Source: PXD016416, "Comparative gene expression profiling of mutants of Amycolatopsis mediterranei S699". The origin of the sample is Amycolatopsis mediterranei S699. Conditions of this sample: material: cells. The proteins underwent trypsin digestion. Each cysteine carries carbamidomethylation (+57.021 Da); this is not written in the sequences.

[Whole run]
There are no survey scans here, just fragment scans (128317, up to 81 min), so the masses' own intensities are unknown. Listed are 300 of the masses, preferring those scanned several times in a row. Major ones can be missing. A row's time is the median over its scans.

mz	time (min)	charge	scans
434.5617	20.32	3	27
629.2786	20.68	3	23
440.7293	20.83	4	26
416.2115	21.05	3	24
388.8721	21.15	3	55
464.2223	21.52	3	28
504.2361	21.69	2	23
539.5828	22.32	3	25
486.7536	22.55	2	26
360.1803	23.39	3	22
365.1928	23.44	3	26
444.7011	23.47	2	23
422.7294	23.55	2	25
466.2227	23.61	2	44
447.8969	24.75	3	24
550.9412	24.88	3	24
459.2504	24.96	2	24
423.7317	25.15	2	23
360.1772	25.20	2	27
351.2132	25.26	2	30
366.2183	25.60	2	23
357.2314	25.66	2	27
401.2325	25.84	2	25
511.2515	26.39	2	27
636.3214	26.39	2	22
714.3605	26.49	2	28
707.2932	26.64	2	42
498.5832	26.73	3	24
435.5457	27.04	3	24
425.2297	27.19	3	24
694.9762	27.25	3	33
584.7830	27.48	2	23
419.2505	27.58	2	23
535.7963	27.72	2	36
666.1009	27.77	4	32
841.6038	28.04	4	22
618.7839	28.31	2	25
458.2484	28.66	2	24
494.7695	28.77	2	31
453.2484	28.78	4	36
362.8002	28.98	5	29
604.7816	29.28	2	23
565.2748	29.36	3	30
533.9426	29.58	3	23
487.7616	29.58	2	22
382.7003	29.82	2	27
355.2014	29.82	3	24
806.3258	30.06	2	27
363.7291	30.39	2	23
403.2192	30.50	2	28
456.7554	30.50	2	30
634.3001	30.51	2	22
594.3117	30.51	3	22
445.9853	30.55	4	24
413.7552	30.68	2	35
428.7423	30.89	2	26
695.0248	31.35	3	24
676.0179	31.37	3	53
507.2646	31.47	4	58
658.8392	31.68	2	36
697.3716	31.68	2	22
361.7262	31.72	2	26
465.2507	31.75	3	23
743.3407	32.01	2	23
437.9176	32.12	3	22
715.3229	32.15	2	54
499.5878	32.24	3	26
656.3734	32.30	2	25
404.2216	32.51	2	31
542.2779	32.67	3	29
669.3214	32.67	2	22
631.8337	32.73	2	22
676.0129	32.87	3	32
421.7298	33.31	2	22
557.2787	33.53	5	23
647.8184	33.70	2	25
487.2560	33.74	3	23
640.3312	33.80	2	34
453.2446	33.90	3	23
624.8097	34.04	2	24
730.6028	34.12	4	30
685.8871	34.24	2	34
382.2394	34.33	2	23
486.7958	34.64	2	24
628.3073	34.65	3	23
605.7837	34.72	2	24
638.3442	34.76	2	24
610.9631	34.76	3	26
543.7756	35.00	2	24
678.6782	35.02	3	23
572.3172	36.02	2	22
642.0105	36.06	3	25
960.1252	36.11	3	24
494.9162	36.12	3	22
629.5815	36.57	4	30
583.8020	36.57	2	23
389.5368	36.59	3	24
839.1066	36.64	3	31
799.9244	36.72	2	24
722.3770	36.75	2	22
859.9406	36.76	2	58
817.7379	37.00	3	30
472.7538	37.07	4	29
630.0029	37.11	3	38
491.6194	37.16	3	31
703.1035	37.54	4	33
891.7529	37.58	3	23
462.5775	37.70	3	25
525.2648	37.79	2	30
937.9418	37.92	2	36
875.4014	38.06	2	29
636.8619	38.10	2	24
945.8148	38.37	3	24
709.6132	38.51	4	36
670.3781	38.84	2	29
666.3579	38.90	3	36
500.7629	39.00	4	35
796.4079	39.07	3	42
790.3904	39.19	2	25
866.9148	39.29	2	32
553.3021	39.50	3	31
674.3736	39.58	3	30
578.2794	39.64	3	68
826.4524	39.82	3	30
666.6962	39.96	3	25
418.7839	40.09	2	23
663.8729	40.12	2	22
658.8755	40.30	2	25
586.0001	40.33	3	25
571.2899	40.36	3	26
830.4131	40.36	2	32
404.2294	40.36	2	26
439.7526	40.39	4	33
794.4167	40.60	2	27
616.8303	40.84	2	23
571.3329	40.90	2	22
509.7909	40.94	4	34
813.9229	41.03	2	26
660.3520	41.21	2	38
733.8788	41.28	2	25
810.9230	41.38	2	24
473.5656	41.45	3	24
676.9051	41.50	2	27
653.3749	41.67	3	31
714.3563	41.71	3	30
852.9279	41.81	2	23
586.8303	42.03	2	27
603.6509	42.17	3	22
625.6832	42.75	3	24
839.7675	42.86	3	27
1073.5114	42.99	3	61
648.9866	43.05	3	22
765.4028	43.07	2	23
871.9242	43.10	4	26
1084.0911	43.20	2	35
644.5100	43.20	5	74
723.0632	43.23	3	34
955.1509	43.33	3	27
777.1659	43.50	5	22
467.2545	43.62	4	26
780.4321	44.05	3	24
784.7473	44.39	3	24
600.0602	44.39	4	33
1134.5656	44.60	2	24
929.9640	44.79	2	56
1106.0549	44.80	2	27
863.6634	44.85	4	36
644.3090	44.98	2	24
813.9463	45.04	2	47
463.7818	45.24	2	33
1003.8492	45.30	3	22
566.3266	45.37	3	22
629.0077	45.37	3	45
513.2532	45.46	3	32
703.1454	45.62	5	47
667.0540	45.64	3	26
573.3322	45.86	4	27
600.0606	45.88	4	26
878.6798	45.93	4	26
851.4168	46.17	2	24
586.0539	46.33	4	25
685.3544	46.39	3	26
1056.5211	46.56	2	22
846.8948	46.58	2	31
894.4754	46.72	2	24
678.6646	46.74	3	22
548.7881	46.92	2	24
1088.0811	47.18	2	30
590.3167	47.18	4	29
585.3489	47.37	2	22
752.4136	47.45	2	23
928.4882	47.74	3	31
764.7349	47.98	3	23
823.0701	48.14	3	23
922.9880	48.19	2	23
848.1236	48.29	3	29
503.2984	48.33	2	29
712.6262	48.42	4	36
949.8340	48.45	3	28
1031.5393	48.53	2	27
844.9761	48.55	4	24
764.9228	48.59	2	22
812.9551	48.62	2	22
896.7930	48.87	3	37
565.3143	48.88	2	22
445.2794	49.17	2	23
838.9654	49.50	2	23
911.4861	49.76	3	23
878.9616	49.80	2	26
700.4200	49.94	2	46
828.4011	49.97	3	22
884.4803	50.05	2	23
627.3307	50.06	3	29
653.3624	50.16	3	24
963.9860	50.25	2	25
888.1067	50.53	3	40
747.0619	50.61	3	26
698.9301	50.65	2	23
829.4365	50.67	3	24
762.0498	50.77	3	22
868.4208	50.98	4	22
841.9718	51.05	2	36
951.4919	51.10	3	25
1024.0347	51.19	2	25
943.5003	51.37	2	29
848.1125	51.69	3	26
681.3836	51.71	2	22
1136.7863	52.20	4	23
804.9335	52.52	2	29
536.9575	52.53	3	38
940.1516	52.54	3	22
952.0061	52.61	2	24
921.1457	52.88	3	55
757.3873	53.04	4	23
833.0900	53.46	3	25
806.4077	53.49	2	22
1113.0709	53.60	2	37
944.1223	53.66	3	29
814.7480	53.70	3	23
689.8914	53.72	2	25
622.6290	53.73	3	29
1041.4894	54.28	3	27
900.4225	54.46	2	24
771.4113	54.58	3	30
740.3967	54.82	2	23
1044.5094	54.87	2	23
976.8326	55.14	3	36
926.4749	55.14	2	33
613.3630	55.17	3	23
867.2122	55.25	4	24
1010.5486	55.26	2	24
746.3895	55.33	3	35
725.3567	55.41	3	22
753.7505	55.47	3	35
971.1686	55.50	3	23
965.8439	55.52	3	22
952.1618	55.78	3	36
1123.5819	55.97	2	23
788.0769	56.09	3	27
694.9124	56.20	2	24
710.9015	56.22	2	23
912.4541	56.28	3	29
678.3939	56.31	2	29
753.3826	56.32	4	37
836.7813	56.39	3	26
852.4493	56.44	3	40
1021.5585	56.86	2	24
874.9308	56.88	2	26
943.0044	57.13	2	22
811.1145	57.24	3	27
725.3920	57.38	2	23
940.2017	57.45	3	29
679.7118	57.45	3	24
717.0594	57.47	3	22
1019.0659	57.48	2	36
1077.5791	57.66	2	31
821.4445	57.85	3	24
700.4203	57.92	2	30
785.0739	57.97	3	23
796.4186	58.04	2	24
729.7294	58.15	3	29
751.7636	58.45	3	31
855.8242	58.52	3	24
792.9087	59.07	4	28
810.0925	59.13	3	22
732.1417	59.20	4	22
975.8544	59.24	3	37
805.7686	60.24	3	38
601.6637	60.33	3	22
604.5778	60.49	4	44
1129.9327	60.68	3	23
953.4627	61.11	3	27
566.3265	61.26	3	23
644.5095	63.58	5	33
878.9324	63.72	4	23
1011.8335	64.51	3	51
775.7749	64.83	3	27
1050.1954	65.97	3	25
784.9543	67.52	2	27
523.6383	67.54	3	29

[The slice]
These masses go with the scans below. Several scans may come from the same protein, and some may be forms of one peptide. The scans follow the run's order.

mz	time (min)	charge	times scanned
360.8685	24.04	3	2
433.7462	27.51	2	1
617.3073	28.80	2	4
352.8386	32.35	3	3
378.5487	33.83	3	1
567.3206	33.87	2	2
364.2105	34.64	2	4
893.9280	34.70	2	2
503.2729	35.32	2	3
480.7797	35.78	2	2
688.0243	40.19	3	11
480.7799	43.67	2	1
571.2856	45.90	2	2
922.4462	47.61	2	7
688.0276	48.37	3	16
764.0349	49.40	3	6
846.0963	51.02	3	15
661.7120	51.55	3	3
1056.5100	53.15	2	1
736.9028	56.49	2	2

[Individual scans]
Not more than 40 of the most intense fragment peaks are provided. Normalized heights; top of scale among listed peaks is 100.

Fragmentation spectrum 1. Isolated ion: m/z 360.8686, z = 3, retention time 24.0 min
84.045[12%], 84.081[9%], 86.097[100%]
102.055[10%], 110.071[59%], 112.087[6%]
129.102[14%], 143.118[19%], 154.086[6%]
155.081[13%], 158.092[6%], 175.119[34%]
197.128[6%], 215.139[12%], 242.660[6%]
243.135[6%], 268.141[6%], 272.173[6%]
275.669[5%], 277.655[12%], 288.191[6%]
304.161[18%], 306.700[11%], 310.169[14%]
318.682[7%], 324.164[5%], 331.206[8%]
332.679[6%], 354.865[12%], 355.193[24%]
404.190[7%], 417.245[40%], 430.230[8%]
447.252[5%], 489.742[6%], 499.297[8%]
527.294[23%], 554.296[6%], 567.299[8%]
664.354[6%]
Labelled peaks: imm E-H2O = 84.045, imm L/I = 86.097, imm E = 102.055, imm H = 110.071, imm R-NH3 = 112.087, y1-NH3 = 158.092, y1 = 175.119, LE-CO internal = 215.139, LE internal = 243.135, b2-NH3 = 268.141, y4²⁺ = 277.655, y2 = 304.161, b5-NH3²⁺ = 324.164, b5²⁺ = 332.679, prec-H2O³⁺ = 354.865, prec-NH3³⁺ = 355.193, y3 = 417.245, a4 = 499.297, b4 = 527.294, b5 = 664.354
Assignment: QRLEHLER, probability 98%
Source protein: Flavin-dependent oxidoreductase (RAM_03285, A0A9R0U621)

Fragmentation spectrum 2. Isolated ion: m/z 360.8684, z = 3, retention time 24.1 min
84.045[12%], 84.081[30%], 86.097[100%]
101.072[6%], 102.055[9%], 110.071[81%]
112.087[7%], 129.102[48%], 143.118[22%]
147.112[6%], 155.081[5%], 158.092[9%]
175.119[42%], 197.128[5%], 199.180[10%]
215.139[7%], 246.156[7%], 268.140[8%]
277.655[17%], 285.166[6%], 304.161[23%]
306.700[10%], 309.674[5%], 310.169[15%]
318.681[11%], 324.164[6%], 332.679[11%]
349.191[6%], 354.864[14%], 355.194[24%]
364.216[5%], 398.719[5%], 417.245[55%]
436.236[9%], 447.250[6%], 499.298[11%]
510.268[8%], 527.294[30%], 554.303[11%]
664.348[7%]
The same precursor as scan 1 and at about the same time. Recurring here: that scan's b4, b5, b5²⁺, y1, y2, y3 and y4²⁺.
Labelled peaks: imm E-H2O = 84.045, imm L/I = 86.097, a1 = 101.072, imm E = 102.055, imm H = 110.071, imm R-NH3 = 112.087, y1-NH3 = 158.092, y1 = 175.119, b2-NH3 = 268.140, y4²⁺ = 277.655, b2 = 285.166, y2 = 304.161, b5-NH3²⁺ = 324.164, b5²⁺ = 332.679, prec-H2O³⁺ = 354.864, prec-NH3³⁺ = 355.194, y6²⁺ = 398.719, y3 = 417.245, a4 = 499.298, b4-NH3 = 510.268, b4 = 527.294, y4 = 554.303, b5 = 664.348
Assignment: QRLEHLER, probability 99%
Source protein: Flavin-dependent oxidoreductase (RAM_03285, A0A9R0U621)

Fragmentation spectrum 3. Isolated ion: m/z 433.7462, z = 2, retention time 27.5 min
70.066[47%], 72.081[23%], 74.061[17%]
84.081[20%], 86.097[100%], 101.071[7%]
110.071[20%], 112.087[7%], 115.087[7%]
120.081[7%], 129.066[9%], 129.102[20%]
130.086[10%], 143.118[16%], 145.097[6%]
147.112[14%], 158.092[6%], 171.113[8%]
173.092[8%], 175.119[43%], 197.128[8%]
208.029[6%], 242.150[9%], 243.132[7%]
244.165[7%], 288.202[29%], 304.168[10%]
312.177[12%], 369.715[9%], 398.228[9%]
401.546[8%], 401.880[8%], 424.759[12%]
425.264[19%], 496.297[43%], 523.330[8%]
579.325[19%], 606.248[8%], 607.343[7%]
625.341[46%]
Labelled peaks: imm L/I = 86.097, a2 = 101.071, imm H = 110.071, imm R-NH3 = 112.087, b2 = 129.066, GL-CO internal = 143.118, y1-NH3 = 158.092, GL internal = 171.113, y1 = 175.119, b3 = 242.150, LE internal = 243.132, y5-H2O²⁺ = 304.168, y2 = 312.177, y6²⁺ = 369.715, y7²⁺ = 398.228, y3 = 425.264, y4 = 496.297, y5 = 625.341
Assignment: AGLEALHR, probability 99%
Source protein: Flavin-dependent oxidoreductase (RAM_03285, A0A9R0U621)

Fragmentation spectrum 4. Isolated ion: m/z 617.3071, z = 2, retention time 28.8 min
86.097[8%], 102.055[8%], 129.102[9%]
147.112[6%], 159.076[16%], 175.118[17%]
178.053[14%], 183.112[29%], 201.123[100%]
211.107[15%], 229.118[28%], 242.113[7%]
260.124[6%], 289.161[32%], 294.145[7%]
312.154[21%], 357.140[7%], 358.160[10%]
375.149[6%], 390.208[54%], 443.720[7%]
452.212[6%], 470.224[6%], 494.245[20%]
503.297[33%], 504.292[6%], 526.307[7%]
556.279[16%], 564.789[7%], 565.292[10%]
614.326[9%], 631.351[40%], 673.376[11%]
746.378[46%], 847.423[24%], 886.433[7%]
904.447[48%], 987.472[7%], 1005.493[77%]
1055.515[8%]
Labelled peaks: imm L/I = 86.097, a1 = 102.055, TG internal = 159.076, y1 = 175.118, a2 = 201.123, b2-H2O = 211.107, b2 = 229.118, TGT-H2O internal = 242.113, TGT internal = 260.124, y3 = 289.161, b3-H2O = 312.154, TGTD internal = 375.149, y4 = 390.208, y9-H2O²⁺ = 443.720, b5-H2O = 470.224, y10-H2O²⁺ = 494.245, y5 = 503.297, y6-NH3 = 614.326, y6 = 631.351, y7 = 746.378, y8 = 847.423, y9-H2O = 886.433, y9 = 904.447, y10 = 1005.493
Assignment: EVTGTDQLTGGR, probability 99%
Source protein: Flavin-dependent oxidoreductase (RAM_03285, A0A9R0U621)

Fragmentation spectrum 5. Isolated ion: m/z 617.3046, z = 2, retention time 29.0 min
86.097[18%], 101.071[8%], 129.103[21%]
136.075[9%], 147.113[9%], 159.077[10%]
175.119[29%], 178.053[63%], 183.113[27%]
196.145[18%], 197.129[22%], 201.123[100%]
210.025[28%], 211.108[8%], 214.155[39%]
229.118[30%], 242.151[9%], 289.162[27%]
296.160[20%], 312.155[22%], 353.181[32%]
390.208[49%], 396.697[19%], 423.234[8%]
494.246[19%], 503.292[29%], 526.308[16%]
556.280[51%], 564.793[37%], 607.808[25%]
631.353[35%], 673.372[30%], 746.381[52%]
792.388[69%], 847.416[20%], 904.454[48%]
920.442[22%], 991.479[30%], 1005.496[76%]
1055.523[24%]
The same precursor as scan 4 and at about the same time. Recurring here: scan 4's y1, y3, y4, y5, y6, y7, y9 and y10.
Labelled peaks: imm L/I = 86.097, imm Q = 101.071, TG internal = 159.077, y1 = 175.119, a2 = 201.123, b2-H2O = 211.108, QL-CO internal = 214.155, b2 = 229.118, QL internal = 242.151, y3 = 289.162, b3-H2O = 312.155, y4 = 390.208, y10-H2O²⁺ = 494.246, y5 = 503.292, y6 = 631.353, y7 = 746.381, y9 = 904.454, y10 = 1005.496
Assignment: EVTGTDQLTGGR, probability 99%
Source protein: Flavin-dependent oxidoreductase (RAM_03285, A0A9R0U621)

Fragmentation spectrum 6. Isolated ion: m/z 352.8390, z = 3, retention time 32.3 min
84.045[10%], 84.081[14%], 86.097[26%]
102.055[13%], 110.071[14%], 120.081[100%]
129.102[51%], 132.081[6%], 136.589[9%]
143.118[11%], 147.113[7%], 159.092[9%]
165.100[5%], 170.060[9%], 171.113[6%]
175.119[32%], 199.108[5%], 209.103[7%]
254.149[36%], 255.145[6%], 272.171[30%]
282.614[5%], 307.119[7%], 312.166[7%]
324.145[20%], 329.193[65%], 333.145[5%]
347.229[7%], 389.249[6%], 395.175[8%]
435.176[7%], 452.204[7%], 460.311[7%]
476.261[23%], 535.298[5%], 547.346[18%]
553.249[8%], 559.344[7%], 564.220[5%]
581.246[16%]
Labelled peaks: imm E-H2O = 84.045, imm E = 102.055, imm H = 110.071, imm F = 120.081, y2²⁺ = 136.589, imm W = 159.092, y3²⁺ = 165.100, y1 = 175.119, HA internal = 209.103, y2-NH3 = 255.145, y2 = 272.171, y3-NH3 = 312.166, b2 = 324.145, y3 = 329.193, b4 = 452.204, y4 = 476.261, a5 = 553.249, b5 = 581.246
Assignment: WHAGEFGPR, probability 99%
Source protein: DUF3027 domain-containing protein (RAM_43555, A0A9R0P6D2)

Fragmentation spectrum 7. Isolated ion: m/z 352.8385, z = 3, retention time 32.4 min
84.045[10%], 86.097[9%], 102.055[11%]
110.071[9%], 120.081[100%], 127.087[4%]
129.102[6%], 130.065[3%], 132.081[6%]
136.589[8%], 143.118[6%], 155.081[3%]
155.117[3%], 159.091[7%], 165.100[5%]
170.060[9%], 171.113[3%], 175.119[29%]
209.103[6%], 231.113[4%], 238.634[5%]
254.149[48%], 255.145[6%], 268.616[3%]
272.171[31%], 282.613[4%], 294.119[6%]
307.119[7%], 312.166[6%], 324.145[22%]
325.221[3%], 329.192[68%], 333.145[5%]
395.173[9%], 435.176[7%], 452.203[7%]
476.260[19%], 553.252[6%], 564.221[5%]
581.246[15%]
Same precursor as scan 6 and at about the same time. The peaks in common include scan 6's b4, b5, y1, y2, y2²⁺, y3, y3²⁺ and y4.
Labelled peaks: imm E-H2O = 84.045, imm E = 102.055, imm H = 110.071, imm F = 120.081, GP-CO internal = 127.087, y2²⁺ = 136.589, GP internal = 155.081, imm W = 159.091, y3²⁺ = 165.100, y1 = 175.119, HA internal = 209.103, y4²⁺ = 238.634, y2-NH3 = 255.145, y2 = 272.171, y3-NH3 = 312.166, b2 = 324.145, y3 = 329.192, b4 = 452.203, y4 = 476.260, a5 = 553.252, b5 = 581.246
Assignment: WHAGEFGPR, probability 99%
Source protein: DUF3027 domain-containing protein (RAM_43555, A0A9R0P6D2)

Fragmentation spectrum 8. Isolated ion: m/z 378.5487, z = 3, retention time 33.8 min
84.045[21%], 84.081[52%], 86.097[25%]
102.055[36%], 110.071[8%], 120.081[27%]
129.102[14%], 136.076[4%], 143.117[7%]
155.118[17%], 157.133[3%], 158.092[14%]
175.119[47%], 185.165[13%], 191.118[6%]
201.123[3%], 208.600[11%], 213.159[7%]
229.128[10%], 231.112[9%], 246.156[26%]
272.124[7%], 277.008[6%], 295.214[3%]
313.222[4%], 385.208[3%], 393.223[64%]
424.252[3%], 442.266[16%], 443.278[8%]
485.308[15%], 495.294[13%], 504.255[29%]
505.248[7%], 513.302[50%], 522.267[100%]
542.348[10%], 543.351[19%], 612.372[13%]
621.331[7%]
Labelled peaks: imm E-H2O = 84.045, imm K-NH3 = 84.081, imm L/I = 86.097, imm E = 102.055, imm F = 120.081, y1-NH3 = 158.092, y1 = 175.119, y2-NH3 = 229.128, y2 = 246.156, AEA internal = 272.124, b3-H2O = 295.214, b3 = 313.222, LAEA internal = 385.208, y3 = 393.223, b4-H2O = 424.252, b4 = 442.266, a5 = 485.308, b5-H2O = 495.294, y4-H2O = 504.255, b5 = 513.302, y4 = 522.267, b6 = 612.372, y5 = 621.331
Assignment: KLAEAVEFAR, probability 99%
Source protein: DUF3027 domain-containing protein (RAM_43555, A0A9R0P6D2)

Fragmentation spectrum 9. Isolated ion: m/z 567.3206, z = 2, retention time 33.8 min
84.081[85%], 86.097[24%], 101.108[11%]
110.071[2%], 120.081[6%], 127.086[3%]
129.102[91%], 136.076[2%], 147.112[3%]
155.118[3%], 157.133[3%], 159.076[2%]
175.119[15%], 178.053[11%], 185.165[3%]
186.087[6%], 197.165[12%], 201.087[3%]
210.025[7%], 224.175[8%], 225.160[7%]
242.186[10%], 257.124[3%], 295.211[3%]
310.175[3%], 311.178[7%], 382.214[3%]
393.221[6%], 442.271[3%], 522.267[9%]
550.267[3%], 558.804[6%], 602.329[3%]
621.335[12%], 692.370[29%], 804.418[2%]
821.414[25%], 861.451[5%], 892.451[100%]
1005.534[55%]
Same neutral mass as scan 8, in a different charge state and at about the same time. Recurring here: scan 8's y1, y3, y4 and y5.
Labelled peaks: imm K-NH3 = 84.081, imm L/I = 86.097, a1 = 101.108, imm F = 120.081, y1 = 175.119, AE internal = 201.087, b2-H2O = 224.175, b2-NH3 = 225.160, b2 = 242.186, b3-H2O = 295.211, y3 = 393.221, y4 = 522.267, prec-NH3²⁺ = 558.804, y5 = 621.335, y6 = 692.370, y7 = 821.414, y8 = 892.451, y9 = 1005.534
Assignment: KLAEAVEFAR, probability 99%
Source protein: DUF3027 domain-containing protein (RAM_43555, A0A9R0P6D2)

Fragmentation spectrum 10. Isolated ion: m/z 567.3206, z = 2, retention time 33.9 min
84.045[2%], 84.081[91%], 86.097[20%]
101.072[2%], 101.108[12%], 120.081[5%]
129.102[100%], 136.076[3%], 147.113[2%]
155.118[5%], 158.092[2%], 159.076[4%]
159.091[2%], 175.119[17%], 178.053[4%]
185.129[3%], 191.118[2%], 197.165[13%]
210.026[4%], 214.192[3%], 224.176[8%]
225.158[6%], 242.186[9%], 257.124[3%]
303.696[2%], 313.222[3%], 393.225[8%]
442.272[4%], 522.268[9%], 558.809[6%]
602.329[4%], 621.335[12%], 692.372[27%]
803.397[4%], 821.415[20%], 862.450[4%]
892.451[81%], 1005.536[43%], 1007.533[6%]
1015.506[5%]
The same precursor as scan 9 and at about the same time. Recurring here: that scan's y1, y3, y4, y5, y6, y7, y8 and y9.
Labelled peaks: imm E-H2O = 84.045, imm K-NH3 = 84.081, imm L/I = 86.097, a1 = 101.108, imm F = 120.081, y1-NH3 = 158.092, y1 = 175.119, LA internal = 185.129, a2 = 214.192, b2-H2O = 224.176, b2-NH3 = 225.158, b2 = 242.186, b3 = 313.222, y3 = 393.225, y4 = 522.268, prec-NH3²⁺ = 558.809, y5 = 621.335, y6 = 692.372, y7-H2O = 803.397, y7 = 821.415, y8 = 892.451, y9 = 1005.536
Assignment: KLAEAVEFAR, probability 99%
Source protein: DUF3027 domain-containing protein (RAM_43555, A0A9R0P6D2)

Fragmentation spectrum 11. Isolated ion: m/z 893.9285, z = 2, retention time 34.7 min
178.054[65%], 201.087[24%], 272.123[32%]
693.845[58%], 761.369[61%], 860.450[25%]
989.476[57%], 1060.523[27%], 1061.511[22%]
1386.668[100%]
Labelled peaks: b2 = 201.087, b3 = 272.123, y13²⁺ = 693.845, y7 = 761.369, y8 = 860.450, y9 = 989.476, y10 = 1060.523, y13 = 1386.668
Assignment: AEAEPTQAEVTDAAEVR, probability 90%
Source protein: DUF3027 domain-containing protein (RAM_43555, A0A9R0P6D2)

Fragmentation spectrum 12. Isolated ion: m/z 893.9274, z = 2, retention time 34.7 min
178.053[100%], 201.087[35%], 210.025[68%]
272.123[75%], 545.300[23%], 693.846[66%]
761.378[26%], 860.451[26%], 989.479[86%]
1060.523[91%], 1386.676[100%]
Same precursor as scan 11 and at about the same time. Recurring here: scan 11's b2, b3, y7, y8, y9, y10, y13 and y13²⁺.
Labelled peaks: b2 = 201.087, b3 = 272.123, y5 = 545.300, y13²⁺ = 693.846, y7 = 761.378, y8 = 860.451, y9 = 989.479, y10 = 1060.523, y13 = 1386.676
Assignment: AEAEPTQAEVTDAAEVR, probability 99%
Source protein: DUF3027 domain-containing protein (RAM_43555, A0A9R0P6D2)

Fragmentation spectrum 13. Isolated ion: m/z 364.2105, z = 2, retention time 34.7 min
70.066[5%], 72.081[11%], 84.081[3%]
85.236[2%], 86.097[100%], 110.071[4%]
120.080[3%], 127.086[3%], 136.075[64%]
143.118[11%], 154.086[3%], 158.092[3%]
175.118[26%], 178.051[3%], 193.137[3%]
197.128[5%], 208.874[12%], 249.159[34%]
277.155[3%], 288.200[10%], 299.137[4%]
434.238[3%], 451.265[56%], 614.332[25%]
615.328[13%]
Labelled peaks: nothing assigned
Assignment: unknown

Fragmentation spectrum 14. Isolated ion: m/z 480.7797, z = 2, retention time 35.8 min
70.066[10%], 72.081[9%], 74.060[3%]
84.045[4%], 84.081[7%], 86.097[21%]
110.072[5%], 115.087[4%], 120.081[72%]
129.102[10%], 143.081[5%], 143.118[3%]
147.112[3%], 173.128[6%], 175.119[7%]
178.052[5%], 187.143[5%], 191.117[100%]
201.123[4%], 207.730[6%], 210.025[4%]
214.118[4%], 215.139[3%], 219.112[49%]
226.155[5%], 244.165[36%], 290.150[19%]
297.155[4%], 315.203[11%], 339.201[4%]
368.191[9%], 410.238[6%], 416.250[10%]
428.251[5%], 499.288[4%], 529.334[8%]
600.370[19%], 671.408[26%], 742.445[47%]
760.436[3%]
Labelled peaks: imm P = 70.066, imm T = 74.060, imm K-NH3 = 84.081, imm L/I = 86.097, AA-CO internal = 115.087, imm F = 120.081, y1-H2O = 129.102, AA internal = 143.081, y1 = 147.112, LT-CO internal = 187.143, a2 = 191.117, AAA internal = 214.118, LT internal = 215.139, b2 = 219.112, y2-H2O = 226.155, y2 = 244.165, b3 = 290.150, y3 = 315.203, y4 = 416.250, y5 = 529.334, y6 = 600.370, y7 = 671.408, y8 = 742.445
Assignment: AFAAALTAPK, probability 99%
Source protein: Epimerase/dehydratase (RAM_02900, A0A9R0NR26)

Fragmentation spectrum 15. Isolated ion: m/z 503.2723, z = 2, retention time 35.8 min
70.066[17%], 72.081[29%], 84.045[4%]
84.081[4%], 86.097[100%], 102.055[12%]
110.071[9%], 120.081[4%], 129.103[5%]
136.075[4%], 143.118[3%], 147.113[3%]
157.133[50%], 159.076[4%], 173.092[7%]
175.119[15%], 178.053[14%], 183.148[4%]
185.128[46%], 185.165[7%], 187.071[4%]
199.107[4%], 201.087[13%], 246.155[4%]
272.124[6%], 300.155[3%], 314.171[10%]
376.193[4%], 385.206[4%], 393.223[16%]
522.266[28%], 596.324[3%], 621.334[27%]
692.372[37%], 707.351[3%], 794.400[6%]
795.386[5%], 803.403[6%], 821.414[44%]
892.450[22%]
Relative to scan 8, the neutral mass is about 128.09 Da lighter. Shared peaks include scan 8's y1, y2, y3, y4 and y5. Shifted by that mass: that scan's b3 to 185.128 (b2 here), b4 to 314.171 (b3 here), b5 to 385.206 (b4 here).
Labelled peaks: imm V = 72.081, imm E-H2O = 84.045, imm L/I = 86.097, imm E = 102.055, imm F = 120.081, a2 = 157.133, AE-CO internal = 173.092, y1 = 175.119, b2 = 185.128, AE internal = 201.087, y2 = 246.155, AEA internal = 272.124, EAV internal = 300.155, b3 = 314.171, y3-NH3 = 376.193, b4 = 385.206, y3 = 393.223, y4 = 522.266, y5 = 621.334, y6 = 692.372, y7-H2O = 803.403, y7 = 821.414, y8 = 892.450
Assignment: LAEAVEFAR, probability 99%
Source protein: DUF3027 domain-containing protein (RAM_43555, A0A9R0P6D2)

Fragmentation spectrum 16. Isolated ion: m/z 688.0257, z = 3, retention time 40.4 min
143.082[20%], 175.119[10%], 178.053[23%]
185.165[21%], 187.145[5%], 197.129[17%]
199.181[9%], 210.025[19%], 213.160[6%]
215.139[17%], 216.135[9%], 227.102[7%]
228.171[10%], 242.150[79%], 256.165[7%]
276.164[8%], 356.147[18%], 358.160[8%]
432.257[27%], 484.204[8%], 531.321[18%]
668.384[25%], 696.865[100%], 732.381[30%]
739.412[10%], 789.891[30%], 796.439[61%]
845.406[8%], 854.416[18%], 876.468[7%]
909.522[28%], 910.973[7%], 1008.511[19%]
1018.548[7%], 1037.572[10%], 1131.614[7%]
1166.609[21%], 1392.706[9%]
Labelled peaks: b2 = 143.082, y1 = 175.119, VL-CO internal = 185.165, VL internal = 213.160, PE internal = 227.102, b3 = 242.150, VGV internal = 256.165, y2 = 276.164, PEE internal = 356.147, LED internal = 358.160, y4 = 432.257, PEEQ internal = 484.204, y5 = 531.321, y6 = 668.384, y13²⁺ = 696.865, y14²⁺ = 732.381, y7 = 739.412, y15²⁺ = 789.891, y8 = 796.439, y16-H2O²⁺ = 845.406, y16²⁺ = 854.416, y9 = 909.522, y17²⁺ = 910.973, y10 = 1037.572, y11 = 1166.609, y13 = 1392.706
Assignment: AAVLEDAPEEQLGAHVGVTR, probability 99%
Source protein: DUF3027 domain-containing protein (RAM_43555, A0A9R0P6D2)

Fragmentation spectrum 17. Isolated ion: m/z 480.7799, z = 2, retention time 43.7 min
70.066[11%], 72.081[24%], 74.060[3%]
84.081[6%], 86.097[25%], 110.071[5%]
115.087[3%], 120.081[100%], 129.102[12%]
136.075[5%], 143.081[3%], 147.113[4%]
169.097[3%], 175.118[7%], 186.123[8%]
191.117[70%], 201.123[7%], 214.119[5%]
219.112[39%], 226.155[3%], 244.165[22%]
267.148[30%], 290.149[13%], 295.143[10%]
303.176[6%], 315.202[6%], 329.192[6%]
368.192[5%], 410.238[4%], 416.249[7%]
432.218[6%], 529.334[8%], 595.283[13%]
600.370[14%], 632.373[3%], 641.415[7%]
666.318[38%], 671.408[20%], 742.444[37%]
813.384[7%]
Same precursor as scan 14, but 8 min later. Shared peaks include that scan's y1, y2, y3, y4, y5, y6, y7 and y8.
Labelled peaks: imm P = 70.066, imm T = 74.060, imm K-NH3 = 84.081, imm L/I = 86.097, AA-CO internal = 115.087, imm F = 120.081, y1-H2O = 129.102, AA internal = 143.081, y1 = 147.113, AP internal = 169.097, a2 = 191.117, AAA internal = 214.119, b2 = 219.112, y2-H2O = 226.155, y2 = 244.165, b3 = 290.149, y3 = 315.202, y4 = 416.249, y5 = 529.334, y6 = 600.370, y7 = 671.408, y8 = 742.444
Assignment: AFAAALTAPK, probability 99%
Source protein: Epimerase/dehydratase (RAM_02900, A0A9R0NR26)
Another precursor seems to contribute: FFAYEAGR/2 at m/z 480.73, with y1 = 175.118, b2 = 295.143, y3 = 303.176, y4 = 432.218, y5 = 595.283, y6 = 666.318, y7 = 813.384

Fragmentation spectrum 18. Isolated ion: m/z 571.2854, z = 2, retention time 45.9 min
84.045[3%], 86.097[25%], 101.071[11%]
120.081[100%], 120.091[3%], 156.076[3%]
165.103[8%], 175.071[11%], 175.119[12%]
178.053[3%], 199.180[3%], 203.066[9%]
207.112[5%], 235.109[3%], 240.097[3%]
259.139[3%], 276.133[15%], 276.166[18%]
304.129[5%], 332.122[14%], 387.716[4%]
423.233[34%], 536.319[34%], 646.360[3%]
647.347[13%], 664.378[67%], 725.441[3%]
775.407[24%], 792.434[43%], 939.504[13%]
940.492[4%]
Labelled peaks: imm Q-NH3 = 84.045, imm L/I = 86.097, imm Q = 101.071, imm F = 120.081, a2 = 175.071, y1 = 175.119, b2 = 203.066, SF-CO internal = 207.112, SF internal = 235.109, y2-NH3 = 259.139, FQ internal = 276.133, y2 = 276.166, b3-H2O = 332.122, y6-H2O²⁺ = 387.716, y3 = 423.233, y4 = 536.319, y5-H2O = 646.360, y5-NH3 = 647.347, y5 = 664.378, y6-NH3 = 775.407, y6 = 792.434, y7 = 939.504
Assignment: DSFQQLFTR, probability 99%
Source protein: Epimerase/dehydratase (RAM_02900, A0A9R0NR26)

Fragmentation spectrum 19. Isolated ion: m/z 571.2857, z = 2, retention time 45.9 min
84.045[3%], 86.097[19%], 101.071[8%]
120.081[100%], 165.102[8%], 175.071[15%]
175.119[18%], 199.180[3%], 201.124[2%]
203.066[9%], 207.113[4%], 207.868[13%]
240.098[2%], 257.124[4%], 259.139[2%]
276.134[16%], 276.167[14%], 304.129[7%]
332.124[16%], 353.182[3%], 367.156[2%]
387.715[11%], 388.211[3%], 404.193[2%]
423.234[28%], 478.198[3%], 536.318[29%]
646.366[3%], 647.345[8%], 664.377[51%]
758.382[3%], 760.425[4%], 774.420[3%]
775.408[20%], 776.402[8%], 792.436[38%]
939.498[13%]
Same precursor as scan 18 and at about the same time. The peaks in common include scan 18's b2, y1, y2, y3, y4, y5, y6 and y7.
Labelled peaks: imm Q-NH3 = 84.045, imm L/I = 86.097, imm Q = 101.071, imm F = 120.081, a2 = 175.071, y1 = 175.119, b2 = 203.066, QQ internal = 257.124, y2-NH3 = 259.139, FQ internal = 276.134, y2 = 276.167, b3-H2O = 332.124, y6-H2O²⁺ = 387.715, y6-NH3²⁺ = 388.211, FQQ internal = 404.193, y3 = 423.234, b4 = 478.198, y4 = 536.318, y5-H2O = 646.366, y5-NH3 = 647.345, y5 = 664.377, y6-H2O = 774.420, y6-NH3 = 775.408, y6 = 792.436, y7 = 939.498
Assignment: DSFQQLFTR, probability 99%
Source protein: Epimerase/dehydratase (RAM_02900, A0A9R0NR26)

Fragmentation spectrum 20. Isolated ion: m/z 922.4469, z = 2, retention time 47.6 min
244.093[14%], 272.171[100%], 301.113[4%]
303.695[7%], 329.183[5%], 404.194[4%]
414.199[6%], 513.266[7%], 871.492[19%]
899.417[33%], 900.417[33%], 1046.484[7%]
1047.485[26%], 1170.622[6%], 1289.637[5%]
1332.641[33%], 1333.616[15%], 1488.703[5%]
Labelled peaks: b3 = 244.093, y2 = 272.171, b5 = 414.199, b6 = 513.266, y8 = 899.417, y8 13C = 900.417, y9 = 1046.484
Assignment: AGDLGVGDIFPTAENDPR, probability 90%
Source protein: DUF3027 domain-containing protein (RAM_43555, A0A9R0P6D2)

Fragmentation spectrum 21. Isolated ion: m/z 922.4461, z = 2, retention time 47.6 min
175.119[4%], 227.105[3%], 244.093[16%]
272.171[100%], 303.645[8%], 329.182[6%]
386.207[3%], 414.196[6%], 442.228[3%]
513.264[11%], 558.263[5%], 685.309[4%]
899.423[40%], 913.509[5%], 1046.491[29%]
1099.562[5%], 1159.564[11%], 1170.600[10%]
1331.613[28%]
The same precursor as scan 20 and at about the same time. Shared peaks include that scan's b3, b5, b6, y2, y8 and y9.
Labelled peaks: y1 = 175.119, b3 = 244.093, y2 = 272.171, b5 = 414.196, b6 = 513.264, b8 = 685.309, y8 = 899.423, y9 = 1046.491, y10 = 1159.564, y12 = 1331.613
Assignment: AGDLGVGDIFPTAENDPR, probability 90%
Source protein: DUF3027 domain-containing protein (RAM_43555, A0A9R0P6D2)

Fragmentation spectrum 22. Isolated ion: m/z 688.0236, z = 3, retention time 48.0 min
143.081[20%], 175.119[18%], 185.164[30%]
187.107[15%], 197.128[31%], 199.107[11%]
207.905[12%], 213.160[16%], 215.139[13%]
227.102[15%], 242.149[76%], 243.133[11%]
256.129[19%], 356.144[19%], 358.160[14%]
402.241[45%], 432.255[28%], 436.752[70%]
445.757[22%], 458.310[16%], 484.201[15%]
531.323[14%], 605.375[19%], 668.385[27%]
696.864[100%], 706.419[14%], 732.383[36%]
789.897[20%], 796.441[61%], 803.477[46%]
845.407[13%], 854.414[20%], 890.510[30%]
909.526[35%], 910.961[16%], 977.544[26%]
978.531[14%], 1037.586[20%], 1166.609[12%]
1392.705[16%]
The same precursor as scan 16, but 8 min later. Recurring here: that scan's y8, y9, y10, y13²⁺, y14²⁺, y15²⁺, y16²⁺ and y17²⁺.
Labelled peaks: b2 = 143.081, y1 = 175.119, VL-CO internal = 185.164, PE-CO internal = 199.107, VL internal = 213.160, LE-CO internal = 215.139, PE internal = 227.102, b3 = 242.149, LE internal = 243.133, PEE internal = 356.144, LED internal = 358.160, y4 = 432.255, PEEQ internal = 484.201, y5 = 531.323, y6 = 668.385, y13²⁺ = 696.864, y14²⁺ = 732.383, y15²⁺ = 789.897, y8 = 796.441, y16-H2O²⁺ = 845.407, y16²⁺ = 854.414, y9 = 909.526, y17²⁺ = 910.961, y10 = 1037.586
Assignment: AAVLEDAPEEQLGAHVGVTR, probability 99%
Source protein: DUF3027 domain-containing protein (RAM_43555, A0A9R0P6D2)

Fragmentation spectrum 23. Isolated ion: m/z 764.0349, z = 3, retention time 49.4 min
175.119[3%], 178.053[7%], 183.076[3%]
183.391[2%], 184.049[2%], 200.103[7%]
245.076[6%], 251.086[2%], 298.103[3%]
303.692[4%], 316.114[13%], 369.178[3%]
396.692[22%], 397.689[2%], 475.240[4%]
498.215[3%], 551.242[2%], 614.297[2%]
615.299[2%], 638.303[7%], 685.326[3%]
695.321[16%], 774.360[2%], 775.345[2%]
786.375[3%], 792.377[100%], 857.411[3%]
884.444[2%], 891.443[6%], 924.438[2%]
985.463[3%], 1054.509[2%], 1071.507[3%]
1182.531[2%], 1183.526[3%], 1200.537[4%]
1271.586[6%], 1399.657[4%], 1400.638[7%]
Labelled peaks: y1 = 175.119, AQ internal = 200.103, b2 = 245.076, b3-H2O = 298.103, b3 = 316.114, y7²⁺ = 396.692, y4 = 475.240, b5-H2O = 498.215, y5 = 638.303, y6 = 695.321, y7-NH3 = 775.345, y7 = 792.377, y8 = 891.443, b9 = 924.438, b10 = 1071.507, b11-H2O = 1182.531, b11-H2O 13C = 1183.526, b11 = 1200.537, b12 = 1271.586, b13 = 1399.657
Assignment: EDAVTASHLFEAQVPGYGGWR, probability 99%
Source protein: DUF3027 domain-containing protein (RAM_43555, A0A9R0P6D2)

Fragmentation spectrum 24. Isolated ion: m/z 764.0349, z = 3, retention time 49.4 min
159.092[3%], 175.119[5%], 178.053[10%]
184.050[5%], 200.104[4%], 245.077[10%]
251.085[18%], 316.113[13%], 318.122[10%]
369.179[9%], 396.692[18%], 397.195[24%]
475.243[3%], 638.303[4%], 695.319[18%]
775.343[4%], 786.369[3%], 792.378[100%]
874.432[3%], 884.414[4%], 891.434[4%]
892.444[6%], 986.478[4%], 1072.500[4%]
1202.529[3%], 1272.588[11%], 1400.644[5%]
Same precursor as scan 23 and at about the same time. Shared peaks include scan 23's b3, y1, y4, y5, y6, y7, y7²⁺ and y8.
Labelled peaks: imm W = 159.092, y1 = 175.119, AQ internal = 200.104, b2 = 245.077, b3 = 316.113, y7²⁺ = 396.692, y4 = 475.243, y5 = 638.303, y6 = 695.319, y7-NH3 = 775.343, y7 = 792.378, y8-NH3 = 874.432, y8 = 891.434, y20-NH3²⁺ = 1072.500
Assignment: EDAVTASHLFEAQVPGYGGWR, probability 90%
Source protein: DUF3027 domain-containing protein (RAM_43555, A0A9R0P6D2)

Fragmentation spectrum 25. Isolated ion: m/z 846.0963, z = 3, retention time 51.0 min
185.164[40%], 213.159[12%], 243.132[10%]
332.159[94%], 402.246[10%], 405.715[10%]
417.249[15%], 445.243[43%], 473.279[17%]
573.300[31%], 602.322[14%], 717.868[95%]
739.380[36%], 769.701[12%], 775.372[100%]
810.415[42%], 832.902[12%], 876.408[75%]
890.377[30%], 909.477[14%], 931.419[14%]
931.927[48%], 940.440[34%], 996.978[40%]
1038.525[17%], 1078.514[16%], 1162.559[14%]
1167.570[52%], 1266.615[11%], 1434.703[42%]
Labelled peaks: a2 = 185.164, b2 = 213.159, PAY internal = 332.159, y4 = 402.246, y8²⁺ = 405.715, PAYL internal = 445.243, y5 = 473.279, PAYLQ internal = 573.300, y6 = 602.322, y14²⁺ = 717.868, y7 = 739.380, y15²⁺ = 775.372, y8 = 810.415, y16²⁺ = 832.902, y17²⁺ = 876.408, y9 = 909.477, y18-H2O²⁺ = 931.419, y18-NH3²⁺ = 931.927, y18²⁺ = 940.440, y19²⁺ = 996.978, y10 = 1038.525, y20²⁺ = 1078.514, y22²⁺ = 1162.559, y11 = 1167.570, y14 = 1434.703
Assignment: LVPAYLQSDDPAVEEVAHEAGLGR, probability 99%
Source protein: DUF3027 domain-containing protein (RAM_43555, A0A9R0P6D2)

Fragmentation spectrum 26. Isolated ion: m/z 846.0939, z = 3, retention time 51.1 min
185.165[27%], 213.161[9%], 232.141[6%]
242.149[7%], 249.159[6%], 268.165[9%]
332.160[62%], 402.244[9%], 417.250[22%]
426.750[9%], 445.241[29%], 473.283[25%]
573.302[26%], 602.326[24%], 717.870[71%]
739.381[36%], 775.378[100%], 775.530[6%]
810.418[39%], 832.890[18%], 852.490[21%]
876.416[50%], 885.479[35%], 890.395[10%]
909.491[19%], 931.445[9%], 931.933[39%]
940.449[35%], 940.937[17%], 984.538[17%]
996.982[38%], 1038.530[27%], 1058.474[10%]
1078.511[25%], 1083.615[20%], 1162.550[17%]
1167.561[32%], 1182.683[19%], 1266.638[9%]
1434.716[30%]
The same precursor as scan 25 and at about the same time. The peaks in common include that scan's y14²⁺, y15²⁺, y16²⁺, y17²⁺, y18²⁺, y19²⁺, y20²⁺ and y22²⁺.
Labelled peaks: a2 = 185.165, b2 = 213.161, y2 = 232.141, LQ internal = 242.149, VPA internal = 268.165, PAY internal = 332.160, y4 = 402.244, PAYL internal = 445.241, y5 = 473.283, PAYLQ internal = 573.302, y6 = 602.326, y14²⁺ = 717.870, y7 = 739.381, y15²⁺ = 775.378, y8 = 810.418, y16²⁺ = 832.890, y17²⁺ = 876.416, y9 = 909.491, y18-H2O²⁺ = 931.445, y18-NH3²⁺ = 931.933, y18²⁺ = 940.449, y19²⁺ = 996.982, y10 = 1038.530, y20²⁺ = 1078.511, y22²⁺ = 1162.550, y11 = 1167.561, y12 = 1266.638, y14 = 1434.716
Assignment: LVPAYLQSDDPAVEEVAHEAGLGR, probability 99%
Source protein: DUF3027 domain-containing protein (RAM_43555, A0A9R0P6D2)

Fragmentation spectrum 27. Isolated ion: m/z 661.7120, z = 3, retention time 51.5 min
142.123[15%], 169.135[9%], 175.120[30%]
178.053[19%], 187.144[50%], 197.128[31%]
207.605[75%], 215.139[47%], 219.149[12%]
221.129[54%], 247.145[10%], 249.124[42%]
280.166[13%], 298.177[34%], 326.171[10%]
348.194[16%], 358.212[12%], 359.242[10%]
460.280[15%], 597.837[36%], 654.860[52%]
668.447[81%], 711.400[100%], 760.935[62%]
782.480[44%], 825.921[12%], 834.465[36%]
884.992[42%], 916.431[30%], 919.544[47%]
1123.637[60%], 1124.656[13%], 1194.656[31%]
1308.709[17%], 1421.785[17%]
Labelled peaks: y1 = 175.120, a2 = 187.144, b2-H2O = 197.128, b2 = 215.139, FV-CO internal = 219.149, TF-CO internal = 221.129, FV internal = 247.145, TF internal = 249.124, b3-H2O = 298.177, y3 = 359.242, y8²⁺ = 460.280, y11²⁺ = 597.837, y12²⁺ = 654.860, y6 = 668.447, y13²⁺ = 711.400, y14²⁺ = 760.935, y7 = 782.480, y15²⁺ = 834.465, y16²⁺ = 884.992, y8 = 919.544, y10 = 1123.637, y11 = 1194.656, y12 = 1308.709, y13 = 1421.785
Assignment: LTTFVLNAGFHNPVLLAR, probability 99%
Source protein: Flavin-dependent oxidoreductase (RAM_03285, A0A9R0U621)

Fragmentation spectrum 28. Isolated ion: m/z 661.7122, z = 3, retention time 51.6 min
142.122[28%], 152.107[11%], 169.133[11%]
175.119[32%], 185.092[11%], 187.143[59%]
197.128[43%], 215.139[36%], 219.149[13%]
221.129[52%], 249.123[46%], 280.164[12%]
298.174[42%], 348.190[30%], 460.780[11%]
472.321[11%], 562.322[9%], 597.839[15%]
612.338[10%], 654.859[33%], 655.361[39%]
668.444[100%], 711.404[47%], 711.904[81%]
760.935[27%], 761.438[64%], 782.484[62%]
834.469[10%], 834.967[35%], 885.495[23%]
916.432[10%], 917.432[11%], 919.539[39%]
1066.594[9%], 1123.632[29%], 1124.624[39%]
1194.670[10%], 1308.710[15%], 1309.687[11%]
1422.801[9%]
The same precursor as scan 27 and at about the same time. Recurring here: scan 27's y10, y11, y11²⁺, y12, y12²⁺, y13²⁺, y14²⁺ and y15²⁺.
Labelled peaks: y1 = 175.119, a2 = 187.143, b2-H2O = 197.128, b2 = 215.139, TF-CO internal = 221.129, TF internal = 249.123, b3-H2O = 298.174, TFV internal = 348.190, y4 = 472.321, b5 = 562.322, y11²⁺ = 597.839, y12²⁺ = 654.859, y12²⁺ 13C = 655.361, y6 = 668.444, y13²⁺ = 711.404, y13²⁺ 13C = 711.904, y14²⁺ = 760.935, y7 = 782.484, y15²⁺ = 834.469, y8 = 919.539, y10 = 1123.632, y11 = 1194.670, y12 = 1308.710
Assignment: LTTFVLNAGFHNPVLLAR, probability 99%
Source protein: Flavin-dependent oxidoreductase (RAM_03285, A0A9R0U621)

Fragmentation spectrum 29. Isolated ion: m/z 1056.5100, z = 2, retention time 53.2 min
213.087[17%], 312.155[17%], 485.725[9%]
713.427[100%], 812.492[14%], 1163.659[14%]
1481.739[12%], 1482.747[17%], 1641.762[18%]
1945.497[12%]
Labelled peaks: PD internal = 213.087, PDV internal = 312.155, y7 = 713.427, y8 = 812.492, y11 = 1163.659, y14 = 1481.739, y14 13C = 1482.747, y15 = 1641.762
Assignment: SAPDVCGTCGFFVPLAGSLR at M+1, probability 90%
Source protein: DUF3027 domain-containing protein (RAM_43555, A0A9R0P6D2)

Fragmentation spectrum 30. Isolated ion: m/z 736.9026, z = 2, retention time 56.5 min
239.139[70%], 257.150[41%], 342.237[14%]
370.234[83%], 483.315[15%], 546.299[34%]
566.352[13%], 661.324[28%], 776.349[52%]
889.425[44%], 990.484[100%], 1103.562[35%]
Labelled peaks: b2-H2O = 239.139, b2 = 257.150, a3 = 342.237, b3 = 370.234, b4 = 483.315, y5 = 546.299, b5-H2O = 566.352, y6 = 661.324, y7 = 776.349, y8 = 889.425, y9 = 990.484, y10 = 1103.562
Assignment: [Acetyl]-TLLLTLDDGSVQR, probability 99%
Source protein: DUF3027 domain-containing protein (RAM_43555, A0A9R0P6D2)

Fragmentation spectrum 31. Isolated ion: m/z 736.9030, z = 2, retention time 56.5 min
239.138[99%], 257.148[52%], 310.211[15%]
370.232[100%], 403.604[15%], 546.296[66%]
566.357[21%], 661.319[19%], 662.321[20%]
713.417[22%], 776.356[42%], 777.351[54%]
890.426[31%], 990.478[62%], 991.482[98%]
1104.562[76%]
Same precursor as scan 30 and at about the same time. The peaks in common include scan 30's b2, b3, y5, y6, y7 and y9.
Labelled peaks: b2-H2O = 239.138, b2 = 257.148, b3 = 370.232, y5 = 546.296, b5-H2O = 566.357, y6 = 661.319, y7 = 776.356, y9 = 990.478
Assignment: [Acetyl]-TLLLTLDDGSVQR, probability 99%
Source protein: DUF3027 domain-containing protein (RAM_43555, A0A9R0P6D2)

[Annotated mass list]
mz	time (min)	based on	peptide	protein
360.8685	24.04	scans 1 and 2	QRLEHLER	Flavin-dependent oxidoreductase (A0A9R0U621)
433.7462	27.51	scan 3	AGLEALHR	Flavin-dependent oxidoreductase (A0A9R0U621)
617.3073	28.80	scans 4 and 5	EVTGTDQLTGGR	Flavin-dependent oxidoreductase (A0A9R0U621)
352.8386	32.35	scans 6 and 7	WHAGEFGPR	DUF3027 domain-containing protein (A0A9R0P6D2)
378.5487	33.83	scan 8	KLAEAVEFAR	DUF3027 domain-containing protein (A0A9R0P6D2)
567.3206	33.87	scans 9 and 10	KLAEAVEFAR	DUF3027 domain-containing protein (A0A9R0P6D2)
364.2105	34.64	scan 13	not assigned	-
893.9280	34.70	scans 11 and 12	AEAEPTQAEVTDAAEVR	DUF3027 domain-containing protein (A0A9R0P6D2)
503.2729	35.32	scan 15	LAEAVEFAR	DUF3027 domain-containing protein (A0A9R0P6D2)
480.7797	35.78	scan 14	AFAAALTAPK	Epimerase/dehydratase (A0A9R0NR26)
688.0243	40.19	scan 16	AAVLEDAPEEQLGAHVGVTR	DUF3027 domain-containing protein (A0A9R0P6D2)
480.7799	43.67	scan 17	AFAAALTAPK	Epimerase/dehydratase (A0A9R0NR26)
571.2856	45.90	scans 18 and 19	DSFQQLFTR	Epimerase/dehydratase (A0A9R0NR26)
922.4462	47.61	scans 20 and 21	AGDLGVGDIFPTAENDPR	DUF3027 domain-containing protein (A0A9R0P6D2)
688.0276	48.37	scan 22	AAVLEDAPEEQLGAHVGVTR	DUF3027 domain-containing protein (A0A9R0P6D2)
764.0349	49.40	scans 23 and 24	EDAVTASHLFEAQVPGYGGWR	DUF3027 domain-containing protein (A0A9R0P6D2)
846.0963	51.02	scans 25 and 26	LVPAYLQSDDPAVEEVAHEAGLGR	DUF3027 domain-containing protein (A0A9R0P6D2)
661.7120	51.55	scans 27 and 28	LTTFVLNAGFHNPVLLAR	Flavin-dependent oxidoreductase (A0A9R0U621)
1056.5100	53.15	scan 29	SAPDVCGTCGFFVPLAGSLR at M+1	DUF3027 domain-containing protein (A0A9R0P6D2)
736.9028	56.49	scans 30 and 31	[Acetyl]-TLLLTLDDGSVQR	DUF3027 domain-containing protein (A0A9R0P6D2)

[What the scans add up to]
- Scans 1, 2, 3, 4, 5, 27 and 28: 4 peptides of Flavin-dependent oxidoreductase (RAM_03285, A0A9R0U621). These scans cover residues 65-94, 120-127 and 227-234 of its 294 residues.
- Scans 6, 7, 8, 9, 10, 11, 12, 15, 16, 20, 21, 22, 23, 24, 25, 26, 29, 30 and 31: 10 peptides of DUF3027 domain-containing protein (RAM_43555, A0A9R0P6D2). These scans cover residues 2-65, 107-148, 164-172, 178-197 and 401-417 of its 596 residues.
- Scans 14, 17, 18 and 19: 2 peptides of Epimerase/dehydratase (RAM_02900, A0A9R0NR26). These scans cover residues 215-224 and 311-319 of its 339 residues.